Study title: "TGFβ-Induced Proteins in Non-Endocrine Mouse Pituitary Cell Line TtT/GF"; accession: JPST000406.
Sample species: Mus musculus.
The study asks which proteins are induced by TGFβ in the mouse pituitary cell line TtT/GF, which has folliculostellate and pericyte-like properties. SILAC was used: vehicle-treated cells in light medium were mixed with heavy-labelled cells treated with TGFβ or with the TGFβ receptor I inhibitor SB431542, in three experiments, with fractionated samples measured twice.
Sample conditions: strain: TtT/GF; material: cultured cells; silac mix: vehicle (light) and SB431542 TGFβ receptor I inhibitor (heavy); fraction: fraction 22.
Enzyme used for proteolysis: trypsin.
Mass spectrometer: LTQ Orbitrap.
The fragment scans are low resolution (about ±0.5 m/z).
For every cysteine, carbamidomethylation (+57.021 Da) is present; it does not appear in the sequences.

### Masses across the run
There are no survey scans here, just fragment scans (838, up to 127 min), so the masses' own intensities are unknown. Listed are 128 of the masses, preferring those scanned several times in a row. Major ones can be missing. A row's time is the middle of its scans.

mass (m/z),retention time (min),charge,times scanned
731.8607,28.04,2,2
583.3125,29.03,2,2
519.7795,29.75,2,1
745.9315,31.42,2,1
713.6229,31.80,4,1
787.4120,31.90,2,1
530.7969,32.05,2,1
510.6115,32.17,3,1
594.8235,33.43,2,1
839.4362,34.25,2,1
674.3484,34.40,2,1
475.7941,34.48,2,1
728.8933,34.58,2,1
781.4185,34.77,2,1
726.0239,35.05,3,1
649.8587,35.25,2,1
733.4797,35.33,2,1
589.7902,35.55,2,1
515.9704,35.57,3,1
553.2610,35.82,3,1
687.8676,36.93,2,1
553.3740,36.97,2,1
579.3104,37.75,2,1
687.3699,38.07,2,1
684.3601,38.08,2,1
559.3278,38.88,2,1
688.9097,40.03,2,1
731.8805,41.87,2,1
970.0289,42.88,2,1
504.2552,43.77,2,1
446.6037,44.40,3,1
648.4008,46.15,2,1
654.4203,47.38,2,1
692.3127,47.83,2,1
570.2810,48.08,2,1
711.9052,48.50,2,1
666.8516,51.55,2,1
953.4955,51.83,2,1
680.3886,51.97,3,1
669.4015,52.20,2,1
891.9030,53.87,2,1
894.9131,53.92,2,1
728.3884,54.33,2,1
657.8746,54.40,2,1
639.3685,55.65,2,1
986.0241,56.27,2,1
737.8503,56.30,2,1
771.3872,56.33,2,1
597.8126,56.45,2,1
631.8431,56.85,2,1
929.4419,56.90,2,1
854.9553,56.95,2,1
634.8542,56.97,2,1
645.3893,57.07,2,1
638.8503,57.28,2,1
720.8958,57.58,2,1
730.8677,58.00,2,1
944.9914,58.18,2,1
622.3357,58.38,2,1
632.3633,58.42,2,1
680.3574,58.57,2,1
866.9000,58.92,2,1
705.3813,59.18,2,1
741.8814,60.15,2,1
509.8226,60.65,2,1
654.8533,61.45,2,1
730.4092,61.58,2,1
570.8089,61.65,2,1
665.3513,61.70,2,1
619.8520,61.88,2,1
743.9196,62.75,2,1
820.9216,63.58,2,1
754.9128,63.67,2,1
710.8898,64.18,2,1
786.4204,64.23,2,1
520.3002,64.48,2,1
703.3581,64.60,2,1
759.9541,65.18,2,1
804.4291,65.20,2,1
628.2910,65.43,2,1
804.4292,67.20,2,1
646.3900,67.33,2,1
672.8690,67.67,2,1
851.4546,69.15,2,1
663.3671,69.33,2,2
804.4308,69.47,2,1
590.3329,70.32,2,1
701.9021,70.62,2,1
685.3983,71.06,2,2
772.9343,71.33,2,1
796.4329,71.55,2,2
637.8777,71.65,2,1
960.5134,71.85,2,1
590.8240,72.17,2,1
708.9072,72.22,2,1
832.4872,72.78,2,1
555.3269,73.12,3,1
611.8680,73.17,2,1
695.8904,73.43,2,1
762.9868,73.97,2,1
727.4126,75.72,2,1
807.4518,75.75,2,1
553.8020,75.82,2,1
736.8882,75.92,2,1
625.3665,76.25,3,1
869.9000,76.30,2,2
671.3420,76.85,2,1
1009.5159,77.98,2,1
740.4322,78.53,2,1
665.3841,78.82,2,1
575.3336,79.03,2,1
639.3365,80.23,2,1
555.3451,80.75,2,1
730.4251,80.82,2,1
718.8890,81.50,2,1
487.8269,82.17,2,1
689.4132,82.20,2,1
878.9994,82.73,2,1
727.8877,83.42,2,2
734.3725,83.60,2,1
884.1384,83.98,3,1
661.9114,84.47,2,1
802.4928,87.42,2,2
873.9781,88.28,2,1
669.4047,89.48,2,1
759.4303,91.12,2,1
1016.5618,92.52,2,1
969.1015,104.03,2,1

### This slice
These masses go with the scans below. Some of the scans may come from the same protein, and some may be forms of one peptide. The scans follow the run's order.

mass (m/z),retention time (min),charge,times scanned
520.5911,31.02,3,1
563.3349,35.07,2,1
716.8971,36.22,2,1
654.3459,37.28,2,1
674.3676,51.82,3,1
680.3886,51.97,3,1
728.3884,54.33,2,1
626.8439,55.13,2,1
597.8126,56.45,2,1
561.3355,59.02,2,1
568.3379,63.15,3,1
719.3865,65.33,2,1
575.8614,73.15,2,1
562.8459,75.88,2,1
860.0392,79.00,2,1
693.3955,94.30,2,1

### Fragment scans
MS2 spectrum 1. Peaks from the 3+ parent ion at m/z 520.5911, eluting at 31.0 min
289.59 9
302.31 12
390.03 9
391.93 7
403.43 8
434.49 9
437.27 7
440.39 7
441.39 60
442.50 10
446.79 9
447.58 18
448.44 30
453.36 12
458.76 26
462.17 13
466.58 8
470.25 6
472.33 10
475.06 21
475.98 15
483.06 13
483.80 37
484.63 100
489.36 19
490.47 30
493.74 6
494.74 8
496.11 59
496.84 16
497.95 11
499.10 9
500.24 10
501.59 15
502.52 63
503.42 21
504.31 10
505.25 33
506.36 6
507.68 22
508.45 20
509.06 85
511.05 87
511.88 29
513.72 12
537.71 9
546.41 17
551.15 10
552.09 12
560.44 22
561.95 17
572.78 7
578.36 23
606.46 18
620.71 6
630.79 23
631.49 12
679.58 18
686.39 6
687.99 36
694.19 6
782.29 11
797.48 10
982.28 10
Marked peaks: [(390.03, "b7²⁺"), (391.93, "y6²⁺"), (437.27, "b4"), (441.39, "y3"), (442.50, "y3 iso1"), (505.25, "y8²⁺"), (551.15, "b5"), (560.44, "b10²⁺"), (578.36, "y4"), (630.79, "y10²⁺"), (687.99, "y11²⁺"), (782.29, "y6"), (982.28, "b9")]
Candidate peptides: {"GQNHNVQGFHPYR[+6.0201]": "99%"}
Protein: DAZ-associated protein 1 (Dazap1, Q9JII5)

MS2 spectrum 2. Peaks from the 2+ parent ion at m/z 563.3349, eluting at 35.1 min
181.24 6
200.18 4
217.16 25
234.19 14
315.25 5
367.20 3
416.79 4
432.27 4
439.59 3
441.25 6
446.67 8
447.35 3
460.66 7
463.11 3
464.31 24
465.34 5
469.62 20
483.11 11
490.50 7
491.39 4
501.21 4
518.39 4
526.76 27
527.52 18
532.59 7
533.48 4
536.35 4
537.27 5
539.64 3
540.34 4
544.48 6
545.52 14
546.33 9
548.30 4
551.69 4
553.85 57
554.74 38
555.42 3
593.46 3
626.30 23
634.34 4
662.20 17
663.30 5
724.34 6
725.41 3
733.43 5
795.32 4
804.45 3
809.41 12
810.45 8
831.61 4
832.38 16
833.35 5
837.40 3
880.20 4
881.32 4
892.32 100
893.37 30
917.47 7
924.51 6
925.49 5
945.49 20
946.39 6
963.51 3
Marked peaks: [(217.16, "b2-NH3"), (234.19, "b2"), (446.67, "y8²⁺"), (464.31, "y4"), (465.34, "y4 iso1"), (553.85, "prec-H2O²⁺"), (662.20, "b6"), (663.30, "b6 iso1"), (724.34, "y6"), (725.41, "y6 iso1"), (733.43, "b7"), (795.32, "y7"), (832.38, "b8"), (833.35, "b8 iso1"), (892.32, "y8"), (893.37, "y8 iso1"), (917.47, "a9"), (945.49, "b9"), (946.39, "b9 iso1")]
Candidate peptides: {"AR[+6.0201]PAMEAVIR[+6.0201]": "99%"}
Protein: Protein Niban 2 (Niban2, Q8R1F1)

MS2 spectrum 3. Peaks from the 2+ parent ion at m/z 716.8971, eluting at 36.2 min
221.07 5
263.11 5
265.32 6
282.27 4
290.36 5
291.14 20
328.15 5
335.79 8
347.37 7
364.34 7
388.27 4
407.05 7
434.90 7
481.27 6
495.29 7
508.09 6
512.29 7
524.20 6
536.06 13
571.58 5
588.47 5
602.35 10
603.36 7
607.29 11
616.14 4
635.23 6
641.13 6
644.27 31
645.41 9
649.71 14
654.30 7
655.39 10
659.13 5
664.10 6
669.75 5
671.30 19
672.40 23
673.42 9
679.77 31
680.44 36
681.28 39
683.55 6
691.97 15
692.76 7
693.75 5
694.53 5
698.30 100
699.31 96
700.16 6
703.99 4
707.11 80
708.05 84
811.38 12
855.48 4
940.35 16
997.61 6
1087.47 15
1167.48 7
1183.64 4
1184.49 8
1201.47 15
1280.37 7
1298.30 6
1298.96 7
Marked peaks: [(481.27, "y4"), (649.71, "y12²⁺"), (655.39, "y6"), (708.05, "prec-H2O²⁺"), (811.38, "y8"), (940.35, "y9"), (1087.47, "y10"), (1167.48, "b11"), (1183.64, "y11-H2O"), (1184.49, "y11-NH3"), (1201.47, "y11")]
Candidate peptides: {"K[+6.0201]PNFEVGSSSQLK[+6.0201]": "99%"}
Protein: Anamorsin (Ciapin1, Q8WTY4)

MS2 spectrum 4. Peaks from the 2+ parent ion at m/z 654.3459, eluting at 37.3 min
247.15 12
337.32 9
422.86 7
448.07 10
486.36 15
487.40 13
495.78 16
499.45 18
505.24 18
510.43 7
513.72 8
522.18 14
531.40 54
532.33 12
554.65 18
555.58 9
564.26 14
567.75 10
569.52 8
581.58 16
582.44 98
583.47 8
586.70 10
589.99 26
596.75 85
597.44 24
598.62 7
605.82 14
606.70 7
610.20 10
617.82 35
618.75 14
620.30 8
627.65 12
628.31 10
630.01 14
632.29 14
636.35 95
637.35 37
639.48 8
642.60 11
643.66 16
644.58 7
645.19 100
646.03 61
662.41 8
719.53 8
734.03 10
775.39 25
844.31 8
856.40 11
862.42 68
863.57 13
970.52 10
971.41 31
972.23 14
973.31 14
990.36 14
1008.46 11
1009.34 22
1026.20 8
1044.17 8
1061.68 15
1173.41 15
Marked peaks: [(247.15, "b2"), (337.32, "y3"), (422.86, "y7-H2O²⁺"), (495.78, "y8²⁺"), (499.45, "y4"), (531.40, "y9²⁺"), (596.75, "y10²⁺"), (628.31, "b6-H2O"), (645.19, "prec-H2O²⁺"), (662.41, "y5"), (775.39, "y6"), (862.42, "y7"), (863.57, "y7 iso1"), (971.41, "b8"), (972.23, "b8 iso1"), (990.36, "y8"), (1061.68, "y9")]
Candidate peptides: {"DMAQSIYR[+6.0201]PSK[+6.0201]": "99%"}
Protein: SNW domain-containing protein 1 (Snw1, Q9CSN1)

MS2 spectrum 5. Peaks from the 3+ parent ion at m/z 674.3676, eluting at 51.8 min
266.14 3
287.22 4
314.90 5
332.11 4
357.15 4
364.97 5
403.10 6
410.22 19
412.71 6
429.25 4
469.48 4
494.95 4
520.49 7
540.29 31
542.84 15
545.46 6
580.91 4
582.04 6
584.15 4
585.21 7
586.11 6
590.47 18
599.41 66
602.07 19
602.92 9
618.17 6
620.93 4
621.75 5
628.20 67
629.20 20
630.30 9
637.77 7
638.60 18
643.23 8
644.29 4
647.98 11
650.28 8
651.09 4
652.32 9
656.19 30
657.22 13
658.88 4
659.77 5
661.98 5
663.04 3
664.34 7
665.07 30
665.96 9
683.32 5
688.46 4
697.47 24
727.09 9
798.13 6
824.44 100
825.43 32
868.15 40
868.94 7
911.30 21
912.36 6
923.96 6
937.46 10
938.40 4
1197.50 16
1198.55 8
Marked peaks: [(266.14, "y5²⁺"), (412.71, "y8²⁺"), (542.84, "b11²⁺"), (590.47, "b12-H2O²⁺"), (599.41, "b12²⁺"), (628.20, "y6"), (629.20, "y6 iso1"), (643.23, "b6"), (644.29, "b6 iso1"), (647.98, "b13²⁺"), (697.47, "b14²⁺"), (824.44, "y8"), (825.43, "y8 iso1"), (868.15, "y17²⁺"), (923.96, "b19²⁺"), (937.46, "y9"), (938.40, "y9 iso1"), (1197.50, "b12"), (1198.55, "b12 iso1")]
Candidate peptides: {"ASKPMKPAASDLPVPAEGVR": "90%"}
Protein: Caldesmon 1 (Cald1, E9QA16)

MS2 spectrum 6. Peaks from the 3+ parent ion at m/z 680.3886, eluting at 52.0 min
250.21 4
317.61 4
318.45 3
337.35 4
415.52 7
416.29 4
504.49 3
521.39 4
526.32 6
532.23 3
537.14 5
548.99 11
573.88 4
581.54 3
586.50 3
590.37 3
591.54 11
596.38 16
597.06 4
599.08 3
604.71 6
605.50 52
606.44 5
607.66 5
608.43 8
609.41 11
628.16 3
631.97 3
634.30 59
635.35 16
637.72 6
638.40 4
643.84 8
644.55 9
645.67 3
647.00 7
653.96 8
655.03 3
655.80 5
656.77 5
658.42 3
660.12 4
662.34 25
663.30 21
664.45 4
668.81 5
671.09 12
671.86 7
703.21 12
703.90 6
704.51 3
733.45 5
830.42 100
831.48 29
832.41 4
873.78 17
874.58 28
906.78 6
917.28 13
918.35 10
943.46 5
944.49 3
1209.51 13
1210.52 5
Marked peaks: [(337.35, "y3"), (537.14, "y5"), (548.99, "b11²⁺"), (596.38, "b12-H2O²⁺"), (605.50, "b12²⁺"), (634.30, "y6"), (635.35, "y6 iso1"), (638.40, "b6-NH3"), (644.55, "y13²⁺"), (653.96, "b13²⁺"), (703.21, "b14²⁺"), (733.45, "y7"), (830.42, "y8"), (831.48, "y8 iso1"), (873.78, "y17²⁺"), (943.46, "y9"), (944.49, "y9 iso1"), (1209.51, "b12"), (1210.52, "b12 iso1")]
Candidate peptides: {"ASK[+6.0201]PMK[+6.0201]PAASDLPVPAEGVR[+6.0201]": "99%"}
Protein: Caldesmon 1 (Cald1, E9QA16)

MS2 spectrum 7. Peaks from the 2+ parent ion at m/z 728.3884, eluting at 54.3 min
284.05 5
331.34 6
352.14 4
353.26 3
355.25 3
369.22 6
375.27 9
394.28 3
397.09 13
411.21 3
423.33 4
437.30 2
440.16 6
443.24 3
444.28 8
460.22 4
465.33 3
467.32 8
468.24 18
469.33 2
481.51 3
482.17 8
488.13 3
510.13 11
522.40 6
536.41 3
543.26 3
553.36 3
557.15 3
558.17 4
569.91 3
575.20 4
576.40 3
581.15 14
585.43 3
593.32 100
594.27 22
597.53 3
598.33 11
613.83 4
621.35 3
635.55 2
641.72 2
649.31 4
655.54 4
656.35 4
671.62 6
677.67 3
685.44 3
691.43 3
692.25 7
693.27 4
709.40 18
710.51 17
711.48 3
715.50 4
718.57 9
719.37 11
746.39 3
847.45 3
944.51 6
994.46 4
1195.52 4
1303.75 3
Marked peaks: [(375.27, "b4"), (444.28, "b5-H2O"), (481.51, "y5"), (598.33, "y12²⁺"), (692.25, "b7-H2O"), (693.27, "b7-H2O iso1"), (719.37, "prec-H2O²⁺"), (746.39, "y7"), (994.46, "y9"), (1195.52, "y12"), (1303.75, "b13")]
Candidate peptides: {"LFGGSFTHQASVAK[+6.0201]": "99%"}
Protein: Tripeptidyl-peptidase 1 (Tpp1, O89023)

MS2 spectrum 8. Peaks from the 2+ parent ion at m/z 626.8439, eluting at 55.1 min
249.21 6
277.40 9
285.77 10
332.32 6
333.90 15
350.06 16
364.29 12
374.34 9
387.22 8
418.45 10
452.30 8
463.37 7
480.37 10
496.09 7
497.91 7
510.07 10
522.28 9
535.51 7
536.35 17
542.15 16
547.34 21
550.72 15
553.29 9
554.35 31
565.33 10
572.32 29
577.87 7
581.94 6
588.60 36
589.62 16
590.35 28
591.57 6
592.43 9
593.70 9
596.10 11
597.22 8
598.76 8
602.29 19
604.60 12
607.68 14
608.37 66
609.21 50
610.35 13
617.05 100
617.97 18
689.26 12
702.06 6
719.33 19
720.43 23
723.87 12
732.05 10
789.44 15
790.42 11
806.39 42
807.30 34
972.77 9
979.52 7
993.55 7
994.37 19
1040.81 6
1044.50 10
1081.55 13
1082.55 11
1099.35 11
Marked peaks: [(333.90, "b3"), (418.45, "y4"), (572.32, "y6"), (719.33, "y7"), (720.43, "b7-H2O"), (789.44, "y8-NH3"), (806.39, "y8")]
Candidate peptides: {"VAYISFGPHAGK[+6.0201]": "99%"}
Protein: Large ribosomal subunit protein eL14 (Rpl14, Q9CR57)

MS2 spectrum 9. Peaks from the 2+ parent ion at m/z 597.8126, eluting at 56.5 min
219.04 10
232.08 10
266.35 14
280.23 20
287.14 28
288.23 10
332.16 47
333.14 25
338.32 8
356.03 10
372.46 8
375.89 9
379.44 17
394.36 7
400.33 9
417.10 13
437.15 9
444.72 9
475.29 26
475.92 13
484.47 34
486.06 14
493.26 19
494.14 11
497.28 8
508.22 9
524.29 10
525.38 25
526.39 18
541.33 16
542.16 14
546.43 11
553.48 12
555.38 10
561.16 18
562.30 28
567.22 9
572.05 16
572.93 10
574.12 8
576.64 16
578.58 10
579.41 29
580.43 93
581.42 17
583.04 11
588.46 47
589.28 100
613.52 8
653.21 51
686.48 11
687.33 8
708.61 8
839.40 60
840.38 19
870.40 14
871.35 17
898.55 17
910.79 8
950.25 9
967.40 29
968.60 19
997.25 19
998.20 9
Marked peaks: [(280.23, "y2"), (338.32, "b3-H2O"), (356.03, "b3"), (484.47, "y7²⁺"), (493.26, "y4"), (524.29, "b4-H2O"), (541.33, "y8²⁺"), (588.46, "prec-H2O²⁺"), (653.21, "y5"), (839.40, "y6"), (840.38, "y6 iso1"), (967.40, "y7")]
Candidate peptides: {"LNQWCNVVR[+6.0201]": "99%"}
Protein: Bifunctional glutamate/proline--tRNA ligase (Eprs1, Q8CGC7)

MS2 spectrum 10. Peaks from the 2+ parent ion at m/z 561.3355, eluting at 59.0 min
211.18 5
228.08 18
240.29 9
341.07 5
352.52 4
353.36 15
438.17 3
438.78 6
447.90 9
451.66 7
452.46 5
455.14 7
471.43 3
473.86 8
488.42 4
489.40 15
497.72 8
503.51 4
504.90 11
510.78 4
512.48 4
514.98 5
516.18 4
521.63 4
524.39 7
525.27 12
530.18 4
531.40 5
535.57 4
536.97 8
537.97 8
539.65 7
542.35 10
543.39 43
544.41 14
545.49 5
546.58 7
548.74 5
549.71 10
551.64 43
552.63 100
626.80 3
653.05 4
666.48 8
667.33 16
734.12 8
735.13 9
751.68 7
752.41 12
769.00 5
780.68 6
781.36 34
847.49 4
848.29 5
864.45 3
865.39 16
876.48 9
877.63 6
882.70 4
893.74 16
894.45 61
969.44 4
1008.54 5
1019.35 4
Marked peaks: [(211.18, "b2-NH3"), (228.08, "b2"), (240.29, "y2"), (341.07, "b3"), (353.36, "y3"), (438.17, "b4-NH3"), (447.90, "y8²⁺"), (455.14, "b4"), (504.90, "y9²⁺"), (552.63, "prec-H2O²⁺"), (667.33, "y6"), (752.41, "b7-NH3"), (781.36, "y7"), (864.45, "b8-H2O"), (865.39, "b8-NH3"), (876.48, "y8-H2O"), (877.63, "y8-H2O iso1"), (894.45, "y8"), (969.44, "b9"), (1008.54, "y9")]
Candidate peptides: {"LNLNNTVLSK[+6.0201]": "99%"}
Protein: Bifunctional glutamate/proline--tRNA ligase (Eprs1, Q8CGC7)

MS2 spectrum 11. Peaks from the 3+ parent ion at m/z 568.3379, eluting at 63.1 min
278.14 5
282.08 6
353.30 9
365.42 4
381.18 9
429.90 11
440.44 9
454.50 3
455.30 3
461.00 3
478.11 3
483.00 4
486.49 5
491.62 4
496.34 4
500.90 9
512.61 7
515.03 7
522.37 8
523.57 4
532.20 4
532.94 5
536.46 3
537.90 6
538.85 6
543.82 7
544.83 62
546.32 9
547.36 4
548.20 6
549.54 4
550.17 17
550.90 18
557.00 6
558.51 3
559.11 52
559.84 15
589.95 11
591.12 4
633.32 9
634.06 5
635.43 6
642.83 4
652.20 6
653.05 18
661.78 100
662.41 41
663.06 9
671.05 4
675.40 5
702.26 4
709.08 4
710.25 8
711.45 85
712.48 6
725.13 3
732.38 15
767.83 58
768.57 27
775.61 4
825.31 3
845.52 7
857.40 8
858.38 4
Marked peaks: [(282.08, "b3"), (381.18, "b4"), (429.90, "b9²⁺"), (544.83, "y16³⁺"), (589.95, "y11²⁺"), (633.32, "y12²⁺"), (653.05, "y13-H2O²⁺"), (661.78, "y13²⁺"), (675.40, "y6"), (711.45, "y14²⁺"), (732.38, "y7"), (767.83, "y15²⁺"), (845.52, "y8")]
Candidate peptides: {"APLVGSPVHLGPSQPLK[+6.0201]": "99%"}
Protein: Nestin (Nes, Q6P5H2)

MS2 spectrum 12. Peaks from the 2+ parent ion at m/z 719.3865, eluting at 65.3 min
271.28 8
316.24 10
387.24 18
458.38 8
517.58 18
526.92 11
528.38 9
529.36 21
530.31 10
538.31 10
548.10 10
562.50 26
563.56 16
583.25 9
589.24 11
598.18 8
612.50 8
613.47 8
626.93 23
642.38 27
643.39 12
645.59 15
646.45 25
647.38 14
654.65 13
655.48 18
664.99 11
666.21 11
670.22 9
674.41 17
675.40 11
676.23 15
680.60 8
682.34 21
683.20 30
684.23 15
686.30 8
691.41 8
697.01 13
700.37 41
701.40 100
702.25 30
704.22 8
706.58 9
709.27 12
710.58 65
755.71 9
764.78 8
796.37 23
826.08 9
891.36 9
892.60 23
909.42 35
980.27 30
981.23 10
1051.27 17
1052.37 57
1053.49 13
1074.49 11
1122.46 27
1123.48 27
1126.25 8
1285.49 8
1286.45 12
Marked peaks: [(316.24, "y2"), (387.24, "y3"), (458.38, "y4"), (526.92, "y9²⁺"), (529.36, "y5"), (583.25, "y10²⁺"), (626.93, "y11²⁺"), (642.38, "y6"), (643.39, "y6 iso1"), (655.48, "y12²⁺"), (683.20, "b7"), (684.23, "b7 iso1"), (710.58, "prec-H2O²⁺"), (796.37, "b8"), (891.36, "b9-H2O"), (892.60, "y8"), (909.42, "b9"), (980.27, "b10"), (981.23, "b10 iso1"), (1052.37, "y9"), (1053.49, "y9 iso1"), (1122.46, "b12"), (1285.49, "b13")]
Candidate peptides: {"AGGSLCHILAAAYK[+6.0201]": "99%"}
Protein: SWI/SNF complex subunit SMARCC2 (Smarcc2, Q6PDG5)

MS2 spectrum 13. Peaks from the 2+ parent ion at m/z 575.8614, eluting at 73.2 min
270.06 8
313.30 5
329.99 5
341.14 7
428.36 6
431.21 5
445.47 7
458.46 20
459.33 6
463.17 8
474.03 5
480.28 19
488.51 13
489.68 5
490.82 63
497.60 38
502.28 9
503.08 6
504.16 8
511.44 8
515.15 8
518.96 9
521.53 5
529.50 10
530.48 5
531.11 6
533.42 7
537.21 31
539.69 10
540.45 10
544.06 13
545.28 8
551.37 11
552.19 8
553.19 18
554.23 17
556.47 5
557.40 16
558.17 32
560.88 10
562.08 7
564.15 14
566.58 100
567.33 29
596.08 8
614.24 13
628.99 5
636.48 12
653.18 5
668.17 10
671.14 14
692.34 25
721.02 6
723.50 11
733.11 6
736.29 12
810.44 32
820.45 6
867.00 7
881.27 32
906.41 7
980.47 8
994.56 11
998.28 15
Marked peaks: [(270.06, "b3"), (341.14, "b4"), (428.36, "b5"), (463.17, "y4-NH3"), (480.28, "y4"), (497.60, "y10²⁺"), (515.15, "b6"), (537.21, "y5"), (566.58, "prec-H2O²⁺"), (614.24, "b7"), (636.48, "y6"), (653.18, "b8-H2O"), (671.14, "b8"), (723.50, "y7"), (810.44, "y8"), (881.27, "y9"), (980.47, "b11-H2O"), (994.56, "y10")]
Candidate peptides: {"GVIASSVGTILK[+6.0201]": "99%"}
Protein: CTP synthase 1 (Ctps1, P70698)

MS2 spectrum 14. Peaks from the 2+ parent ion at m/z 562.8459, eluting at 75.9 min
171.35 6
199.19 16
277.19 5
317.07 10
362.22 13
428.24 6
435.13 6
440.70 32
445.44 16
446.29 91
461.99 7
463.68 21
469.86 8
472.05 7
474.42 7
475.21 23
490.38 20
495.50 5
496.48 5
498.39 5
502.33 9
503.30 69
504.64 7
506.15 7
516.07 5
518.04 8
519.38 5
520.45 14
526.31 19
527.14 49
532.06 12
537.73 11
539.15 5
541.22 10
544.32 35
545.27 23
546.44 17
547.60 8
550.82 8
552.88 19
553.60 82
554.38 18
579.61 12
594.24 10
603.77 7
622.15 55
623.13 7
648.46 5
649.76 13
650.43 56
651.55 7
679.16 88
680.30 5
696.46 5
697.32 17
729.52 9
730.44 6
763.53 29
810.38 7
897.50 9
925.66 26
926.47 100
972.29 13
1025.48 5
Marked peaks: [(199.19, "b2"), (362.22, "b3"), (428.24, "y4-H2O"), (446.29, "y4"), (463.68, "y8²⁺"), (475.21, "b4"), (503.30, "y5"), (553.60, "prec-H2O²⁺"), (622.15, "b5"), (623.13, "b5 iso1"), (650.43, "y6"), (651.55, "y6 iso1"), (679.16, "b6"), (680.30, "b6 iso1"), (763.53, "y7"), (926.47, "y8"), (972.29, "b9"), (1025.48, "y9")]
Candidate peptides: {"VVYIFGPPVK[+6.0201]": "99%"}
Protein: GMP synthase [glutamine-hydrolyzing] (Gmps, Q3THK7)

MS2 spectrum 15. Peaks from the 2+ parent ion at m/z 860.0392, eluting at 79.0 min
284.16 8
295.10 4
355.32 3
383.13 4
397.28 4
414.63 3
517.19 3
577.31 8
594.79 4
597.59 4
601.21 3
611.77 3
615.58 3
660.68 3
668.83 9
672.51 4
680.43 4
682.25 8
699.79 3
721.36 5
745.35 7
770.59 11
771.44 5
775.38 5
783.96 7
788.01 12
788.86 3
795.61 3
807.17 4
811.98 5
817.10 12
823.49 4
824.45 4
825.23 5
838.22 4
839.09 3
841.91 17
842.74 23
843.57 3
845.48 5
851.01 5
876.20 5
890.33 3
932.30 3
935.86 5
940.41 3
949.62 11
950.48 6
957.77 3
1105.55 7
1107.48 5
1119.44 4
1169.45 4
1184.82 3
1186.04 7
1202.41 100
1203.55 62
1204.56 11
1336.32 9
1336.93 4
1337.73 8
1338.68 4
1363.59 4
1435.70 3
Marked peaks: [(284.16, "b3"), (355.32, "a4"), (383.13, "b4"), (517.19, "b5"), (668.83, "y12²⁺"), (721.36, "y6"), (770.59, "b8"), (771.44, "b8 iso1"), (851.01, "prec-H2O²⁺"), (949.62, "y8"), (950.48, "y8 iso1"), (1105.55, "y10"), (1202.41, "y11"), (1203.55, "y11 iso1"), (1336.93, "y12")]
Candidate peptides: {"VAIVK[+6.0201]PGVPMEIVLNK[+6.0201]": "99%"}
Protein: Hypoxia up-regulated protein 1 (Hyou1, Q9JKR6)

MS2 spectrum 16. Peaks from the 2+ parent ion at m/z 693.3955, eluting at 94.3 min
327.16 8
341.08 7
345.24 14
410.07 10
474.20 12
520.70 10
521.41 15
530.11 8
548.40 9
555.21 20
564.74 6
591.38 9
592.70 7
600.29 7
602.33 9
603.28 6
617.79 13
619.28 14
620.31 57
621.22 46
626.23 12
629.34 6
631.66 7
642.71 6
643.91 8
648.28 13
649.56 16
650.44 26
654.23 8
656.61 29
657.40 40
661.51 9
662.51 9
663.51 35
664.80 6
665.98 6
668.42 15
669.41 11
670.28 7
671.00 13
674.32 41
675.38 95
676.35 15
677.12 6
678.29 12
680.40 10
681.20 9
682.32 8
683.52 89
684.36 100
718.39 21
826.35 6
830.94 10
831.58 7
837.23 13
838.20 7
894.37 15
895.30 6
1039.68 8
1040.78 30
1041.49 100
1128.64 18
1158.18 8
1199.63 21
Marked peaks: [(327.16, "b4-H2O"), (341.08, "y3"), (345.24, "b4"), (521.41, "y9²⁺"), (555.21, "y5 or b6"), (564.74, "y10²⁺"), (600.29, "y11²⁺"), (643.91, "y12²⁺"), (650.44, "b7-H2O"), (668.42, "b7"), (684.36, "prec-H2O²⁺"), (718.39, "y6"), (1041.49, "y9"), (1128.64, "y10"), (1199.63, "y11")]
Candidate peptides: {"VSASPLLYTLMGK[+6.0201]": "99%"}
Protein: Transferrin receptor protein 1 (Tfrc, Q62351)

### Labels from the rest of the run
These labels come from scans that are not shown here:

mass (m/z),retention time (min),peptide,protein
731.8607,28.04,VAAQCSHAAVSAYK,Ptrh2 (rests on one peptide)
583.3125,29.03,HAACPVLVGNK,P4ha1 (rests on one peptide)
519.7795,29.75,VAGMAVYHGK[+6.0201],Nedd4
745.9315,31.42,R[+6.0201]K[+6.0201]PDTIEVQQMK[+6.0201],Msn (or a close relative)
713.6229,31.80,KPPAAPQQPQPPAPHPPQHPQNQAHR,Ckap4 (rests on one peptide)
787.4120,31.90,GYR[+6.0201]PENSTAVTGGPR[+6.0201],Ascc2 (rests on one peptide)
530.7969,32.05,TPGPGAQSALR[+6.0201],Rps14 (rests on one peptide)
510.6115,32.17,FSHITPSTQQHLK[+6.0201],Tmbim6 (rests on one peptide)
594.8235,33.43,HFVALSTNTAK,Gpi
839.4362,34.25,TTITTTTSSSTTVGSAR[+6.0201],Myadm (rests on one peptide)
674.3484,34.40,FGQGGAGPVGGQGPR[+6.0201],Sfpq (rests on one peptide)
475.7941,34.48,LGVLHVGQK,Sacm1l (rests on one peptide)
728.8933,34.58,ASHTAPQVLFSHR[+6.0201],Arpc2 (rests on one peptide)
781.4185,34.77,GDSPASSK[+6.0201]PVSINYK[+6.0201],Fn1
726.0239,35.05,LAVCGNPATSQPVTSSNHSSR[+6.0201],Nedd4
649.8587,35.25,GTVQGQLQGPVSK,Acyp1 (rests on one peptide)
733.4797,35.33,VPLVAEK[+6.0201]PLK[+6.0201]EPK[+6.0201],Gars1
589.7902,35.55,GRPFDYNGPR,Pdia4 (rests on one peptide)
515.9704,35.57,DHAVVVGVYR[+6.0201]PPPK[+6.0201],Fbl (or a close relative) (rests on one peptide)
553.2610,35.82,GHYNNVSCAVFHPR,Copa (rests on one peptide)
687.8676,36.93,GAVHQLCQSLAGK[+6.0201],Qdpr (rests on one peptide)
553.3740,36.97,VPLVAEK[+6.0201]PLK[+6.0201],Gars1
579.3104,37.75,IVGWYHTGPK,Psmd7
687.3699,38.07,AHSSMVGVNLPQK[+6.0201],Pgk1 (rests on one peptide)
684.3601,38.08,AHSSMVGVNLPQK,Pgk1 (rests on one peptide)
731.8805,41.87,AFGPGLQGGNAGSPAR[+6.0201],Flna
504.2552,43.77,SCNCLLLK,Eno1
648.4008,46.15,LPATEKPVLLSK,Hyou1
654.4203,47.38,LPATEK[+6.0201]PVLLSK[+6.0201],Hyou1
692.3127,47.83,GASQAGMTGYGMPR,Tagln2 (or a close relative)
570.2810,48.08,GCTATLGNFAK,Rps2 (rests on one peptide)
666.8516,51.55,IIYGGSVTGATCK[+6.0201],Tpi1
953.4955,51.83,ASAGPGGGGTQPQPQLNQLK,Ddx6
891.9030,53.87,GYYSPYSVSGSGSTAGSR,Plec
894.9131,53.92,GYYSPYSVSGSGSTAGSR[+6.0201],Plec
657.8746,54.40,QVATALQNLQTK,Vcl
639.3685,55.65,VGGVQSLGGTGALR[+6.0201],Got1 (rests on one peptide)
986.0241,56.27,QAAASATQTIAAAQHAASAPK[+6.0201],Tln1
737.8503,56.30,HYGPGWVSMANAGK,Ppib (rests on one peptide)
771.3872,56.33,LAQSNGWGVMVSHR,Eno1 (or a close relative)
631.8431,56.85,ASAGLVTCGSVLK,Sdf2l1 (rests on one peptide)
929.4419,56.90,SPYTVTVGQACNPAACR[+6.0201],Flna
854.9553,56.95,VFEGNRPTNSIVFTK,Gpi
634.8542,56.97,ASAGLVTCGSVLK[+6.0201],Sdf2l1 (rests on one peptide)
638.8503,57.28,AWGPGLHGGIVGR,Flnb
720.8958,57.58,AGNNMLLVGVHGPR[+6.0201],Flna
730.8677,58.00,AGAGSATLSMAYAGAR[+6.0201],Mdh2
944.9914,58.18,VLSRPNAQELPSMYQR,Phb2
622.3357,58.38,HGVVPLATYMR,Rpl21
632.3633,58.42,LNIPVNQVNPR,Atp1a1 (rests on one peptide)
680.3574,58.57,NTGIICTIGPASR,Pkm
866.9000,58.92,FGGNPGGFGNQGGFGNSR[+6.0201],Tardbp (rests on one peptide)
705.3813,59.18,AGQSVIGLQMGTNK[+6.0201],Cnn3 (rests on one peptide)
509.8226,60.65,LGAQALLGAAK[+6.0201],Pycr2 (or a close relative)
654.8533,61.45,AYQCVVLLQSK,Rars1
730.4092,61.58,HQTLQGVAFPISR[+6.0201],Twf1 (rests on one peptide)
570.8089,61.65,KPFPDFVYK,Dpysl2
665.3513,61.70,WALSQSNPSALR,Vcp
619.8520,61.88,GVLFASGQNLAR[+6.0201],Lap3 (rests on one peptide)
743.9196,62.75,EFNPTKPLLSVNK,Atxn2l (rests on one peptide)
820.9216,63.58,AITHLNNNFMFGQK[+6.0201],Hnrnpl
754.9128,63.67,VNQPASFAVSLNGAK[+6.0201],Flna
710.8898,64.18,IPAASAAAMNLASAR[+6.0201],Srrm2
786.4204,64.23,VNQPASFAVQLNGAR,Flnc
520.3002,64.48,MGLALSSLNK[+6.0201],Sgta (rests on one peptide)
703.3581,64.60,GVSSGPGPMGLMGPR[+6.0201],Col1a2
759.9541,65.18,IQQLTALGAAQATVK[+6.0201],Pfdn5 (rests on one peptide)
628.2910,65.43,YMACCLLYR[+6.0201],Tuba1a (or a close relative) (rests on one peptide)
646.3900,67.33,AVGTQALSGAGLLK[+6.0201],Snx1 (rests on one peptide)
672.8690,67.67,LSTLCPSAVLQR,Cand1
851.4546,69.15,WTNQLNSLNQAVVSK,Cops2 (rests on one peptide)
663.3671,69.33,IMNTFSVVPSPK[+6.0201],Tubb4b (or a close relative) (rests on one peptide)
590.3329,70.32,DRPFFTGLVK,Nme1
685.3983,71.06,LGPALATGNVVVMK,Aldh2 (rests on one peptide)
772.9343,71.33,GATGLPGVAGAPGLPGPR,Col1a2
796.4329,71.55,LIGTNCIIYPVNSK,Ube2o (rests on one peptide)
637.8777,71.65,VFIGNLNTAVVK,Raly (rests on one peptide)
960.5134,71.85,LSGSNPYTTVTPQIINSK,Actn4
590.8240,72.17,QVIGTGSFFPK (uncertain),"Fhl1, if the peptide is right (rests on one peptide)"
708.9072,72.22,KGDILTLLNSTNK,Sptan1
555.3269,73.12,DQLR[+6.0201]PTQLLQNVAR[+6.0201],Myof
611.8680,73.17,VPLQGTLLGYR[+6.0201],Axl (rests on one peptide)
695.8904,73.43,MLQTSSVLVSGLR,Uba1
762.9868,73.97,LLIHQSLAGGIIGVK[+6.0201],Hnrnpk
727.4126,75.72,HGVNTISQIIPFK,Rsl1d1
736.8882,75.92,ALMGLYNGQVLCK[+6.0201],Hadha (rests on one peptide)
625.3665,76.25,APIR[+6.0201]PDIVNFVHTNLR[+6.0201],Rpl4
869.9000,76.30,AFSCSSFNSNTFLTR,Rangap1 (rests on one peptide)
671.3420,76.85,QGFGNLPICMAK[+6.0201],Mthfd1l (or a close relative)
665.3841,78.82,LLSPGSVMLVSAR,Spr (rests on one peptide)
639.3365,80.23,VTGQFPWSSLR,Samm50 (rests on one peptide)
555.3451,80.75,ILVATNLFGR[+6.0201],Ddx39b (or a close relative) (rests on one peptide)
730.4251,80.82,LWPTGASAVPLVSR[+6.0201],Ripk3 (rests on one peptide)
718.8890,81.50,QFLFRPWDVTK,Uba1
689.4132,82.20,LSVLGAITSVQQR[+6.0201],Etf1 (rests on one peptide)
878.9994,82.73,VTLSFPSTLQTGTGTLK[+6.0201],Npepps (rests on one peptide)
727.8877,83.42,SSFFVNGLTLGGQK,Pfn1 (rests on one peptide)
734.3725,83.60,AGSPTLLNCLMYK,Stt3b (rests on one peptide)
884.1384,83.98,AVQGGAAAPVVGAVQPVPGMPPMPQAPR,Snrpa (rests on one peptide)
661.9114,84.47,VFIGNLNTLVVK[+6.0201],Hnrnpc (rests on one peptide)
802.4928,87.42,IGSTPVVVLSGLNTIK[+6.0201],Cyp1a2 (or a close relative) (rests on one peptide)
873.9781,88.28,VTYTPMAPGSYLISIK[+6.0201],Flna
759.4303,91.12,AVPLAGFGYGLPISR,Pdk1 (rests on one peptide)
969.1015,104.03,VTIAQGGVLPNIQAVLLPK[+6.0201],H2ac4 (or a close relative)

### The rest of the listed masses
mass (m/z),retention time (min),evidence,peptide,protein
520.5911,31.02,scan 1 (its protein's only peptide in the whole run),GQNHNVQGFHPYR[+6.0201],Dazap1 (rests on one peptide)
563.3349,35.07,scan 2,AR[+6.0201]PAMEAVIR[+6.0201],Niban2
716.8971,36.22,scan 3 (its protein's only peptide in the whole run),K[+6.0201]PNFEVGSSSQLK[+6.0201],Ciapin1 (rests on one peptide)
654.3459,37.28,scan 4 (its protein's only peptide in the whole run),DMAQSIYR[+6.0201]PSK[+6.0201],Snw1 (rests on one peptide)
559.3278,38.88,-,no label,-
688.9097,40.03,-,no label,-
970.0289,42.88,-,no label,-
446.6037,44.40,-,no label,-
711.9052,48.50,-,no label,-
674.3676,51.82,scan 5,ASKPMKPAASDLPVPAEGVR,Cald1
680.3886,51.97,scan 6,ASK[+6.0201]PMK[+6.0201]PAASDLPVPAEGVR[+6.0201],Cald1
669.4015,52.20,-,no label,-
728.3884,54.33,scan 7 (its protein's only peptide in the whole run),LFGGSFTHQASVAK[+6.0201],Tpp1 (rests on one peptide)
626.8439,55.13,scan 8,VAYISFGPHAGK[+6.0201],Rpl14
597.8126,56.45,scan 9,LNQWCNVVR[+6.0201],Eprs1
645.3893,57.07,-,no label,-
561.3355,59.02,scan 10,LNLNNTVLSK[+6.0201],Eprs1
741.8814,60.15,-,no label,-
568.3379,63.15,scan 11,APLVGSPVHLGPSQPLK[+6.0201],Nes
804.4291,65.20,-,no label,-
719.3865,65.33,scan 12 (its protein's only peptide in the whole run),AGGSLCHILAAAYK[+6.0201],Smarcc2 (rests on one peptide)
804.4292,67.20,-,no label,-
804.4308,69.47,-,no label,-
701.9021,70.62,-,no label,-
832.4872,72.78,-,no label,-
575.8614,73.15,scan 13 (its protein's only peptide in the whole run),GVIASSVGTILK[+6.0201],Ctps1 (rests on one peptide)
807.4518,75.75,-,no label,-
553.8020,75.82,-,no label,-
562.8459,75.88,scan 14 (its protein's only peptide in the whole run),VVYIFGPPVK[+6.0201],Gmps (rests on one peptide)
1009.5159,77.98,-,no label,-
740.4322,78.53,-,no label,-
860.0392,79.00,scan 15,VAIVK[+6.0201]PGVPMEIVLNK[+6.0201],Hyou1
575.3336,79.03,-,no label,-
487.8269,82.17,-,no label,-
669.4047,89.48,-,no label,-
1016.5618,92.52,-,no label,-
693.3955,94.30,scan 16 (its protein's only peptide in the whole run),VSASPLLYTLMGK[+6.0201],Tfrc (rests on one peptide)

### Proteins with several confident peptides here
- Scans 9 and 10: 2 peptides of Bifunctional glutamate/proline--tRNA ligase (Eprs1, Q8CGC7). These scans cover residues 426-435 and 1144-1152 of its 1512 residues.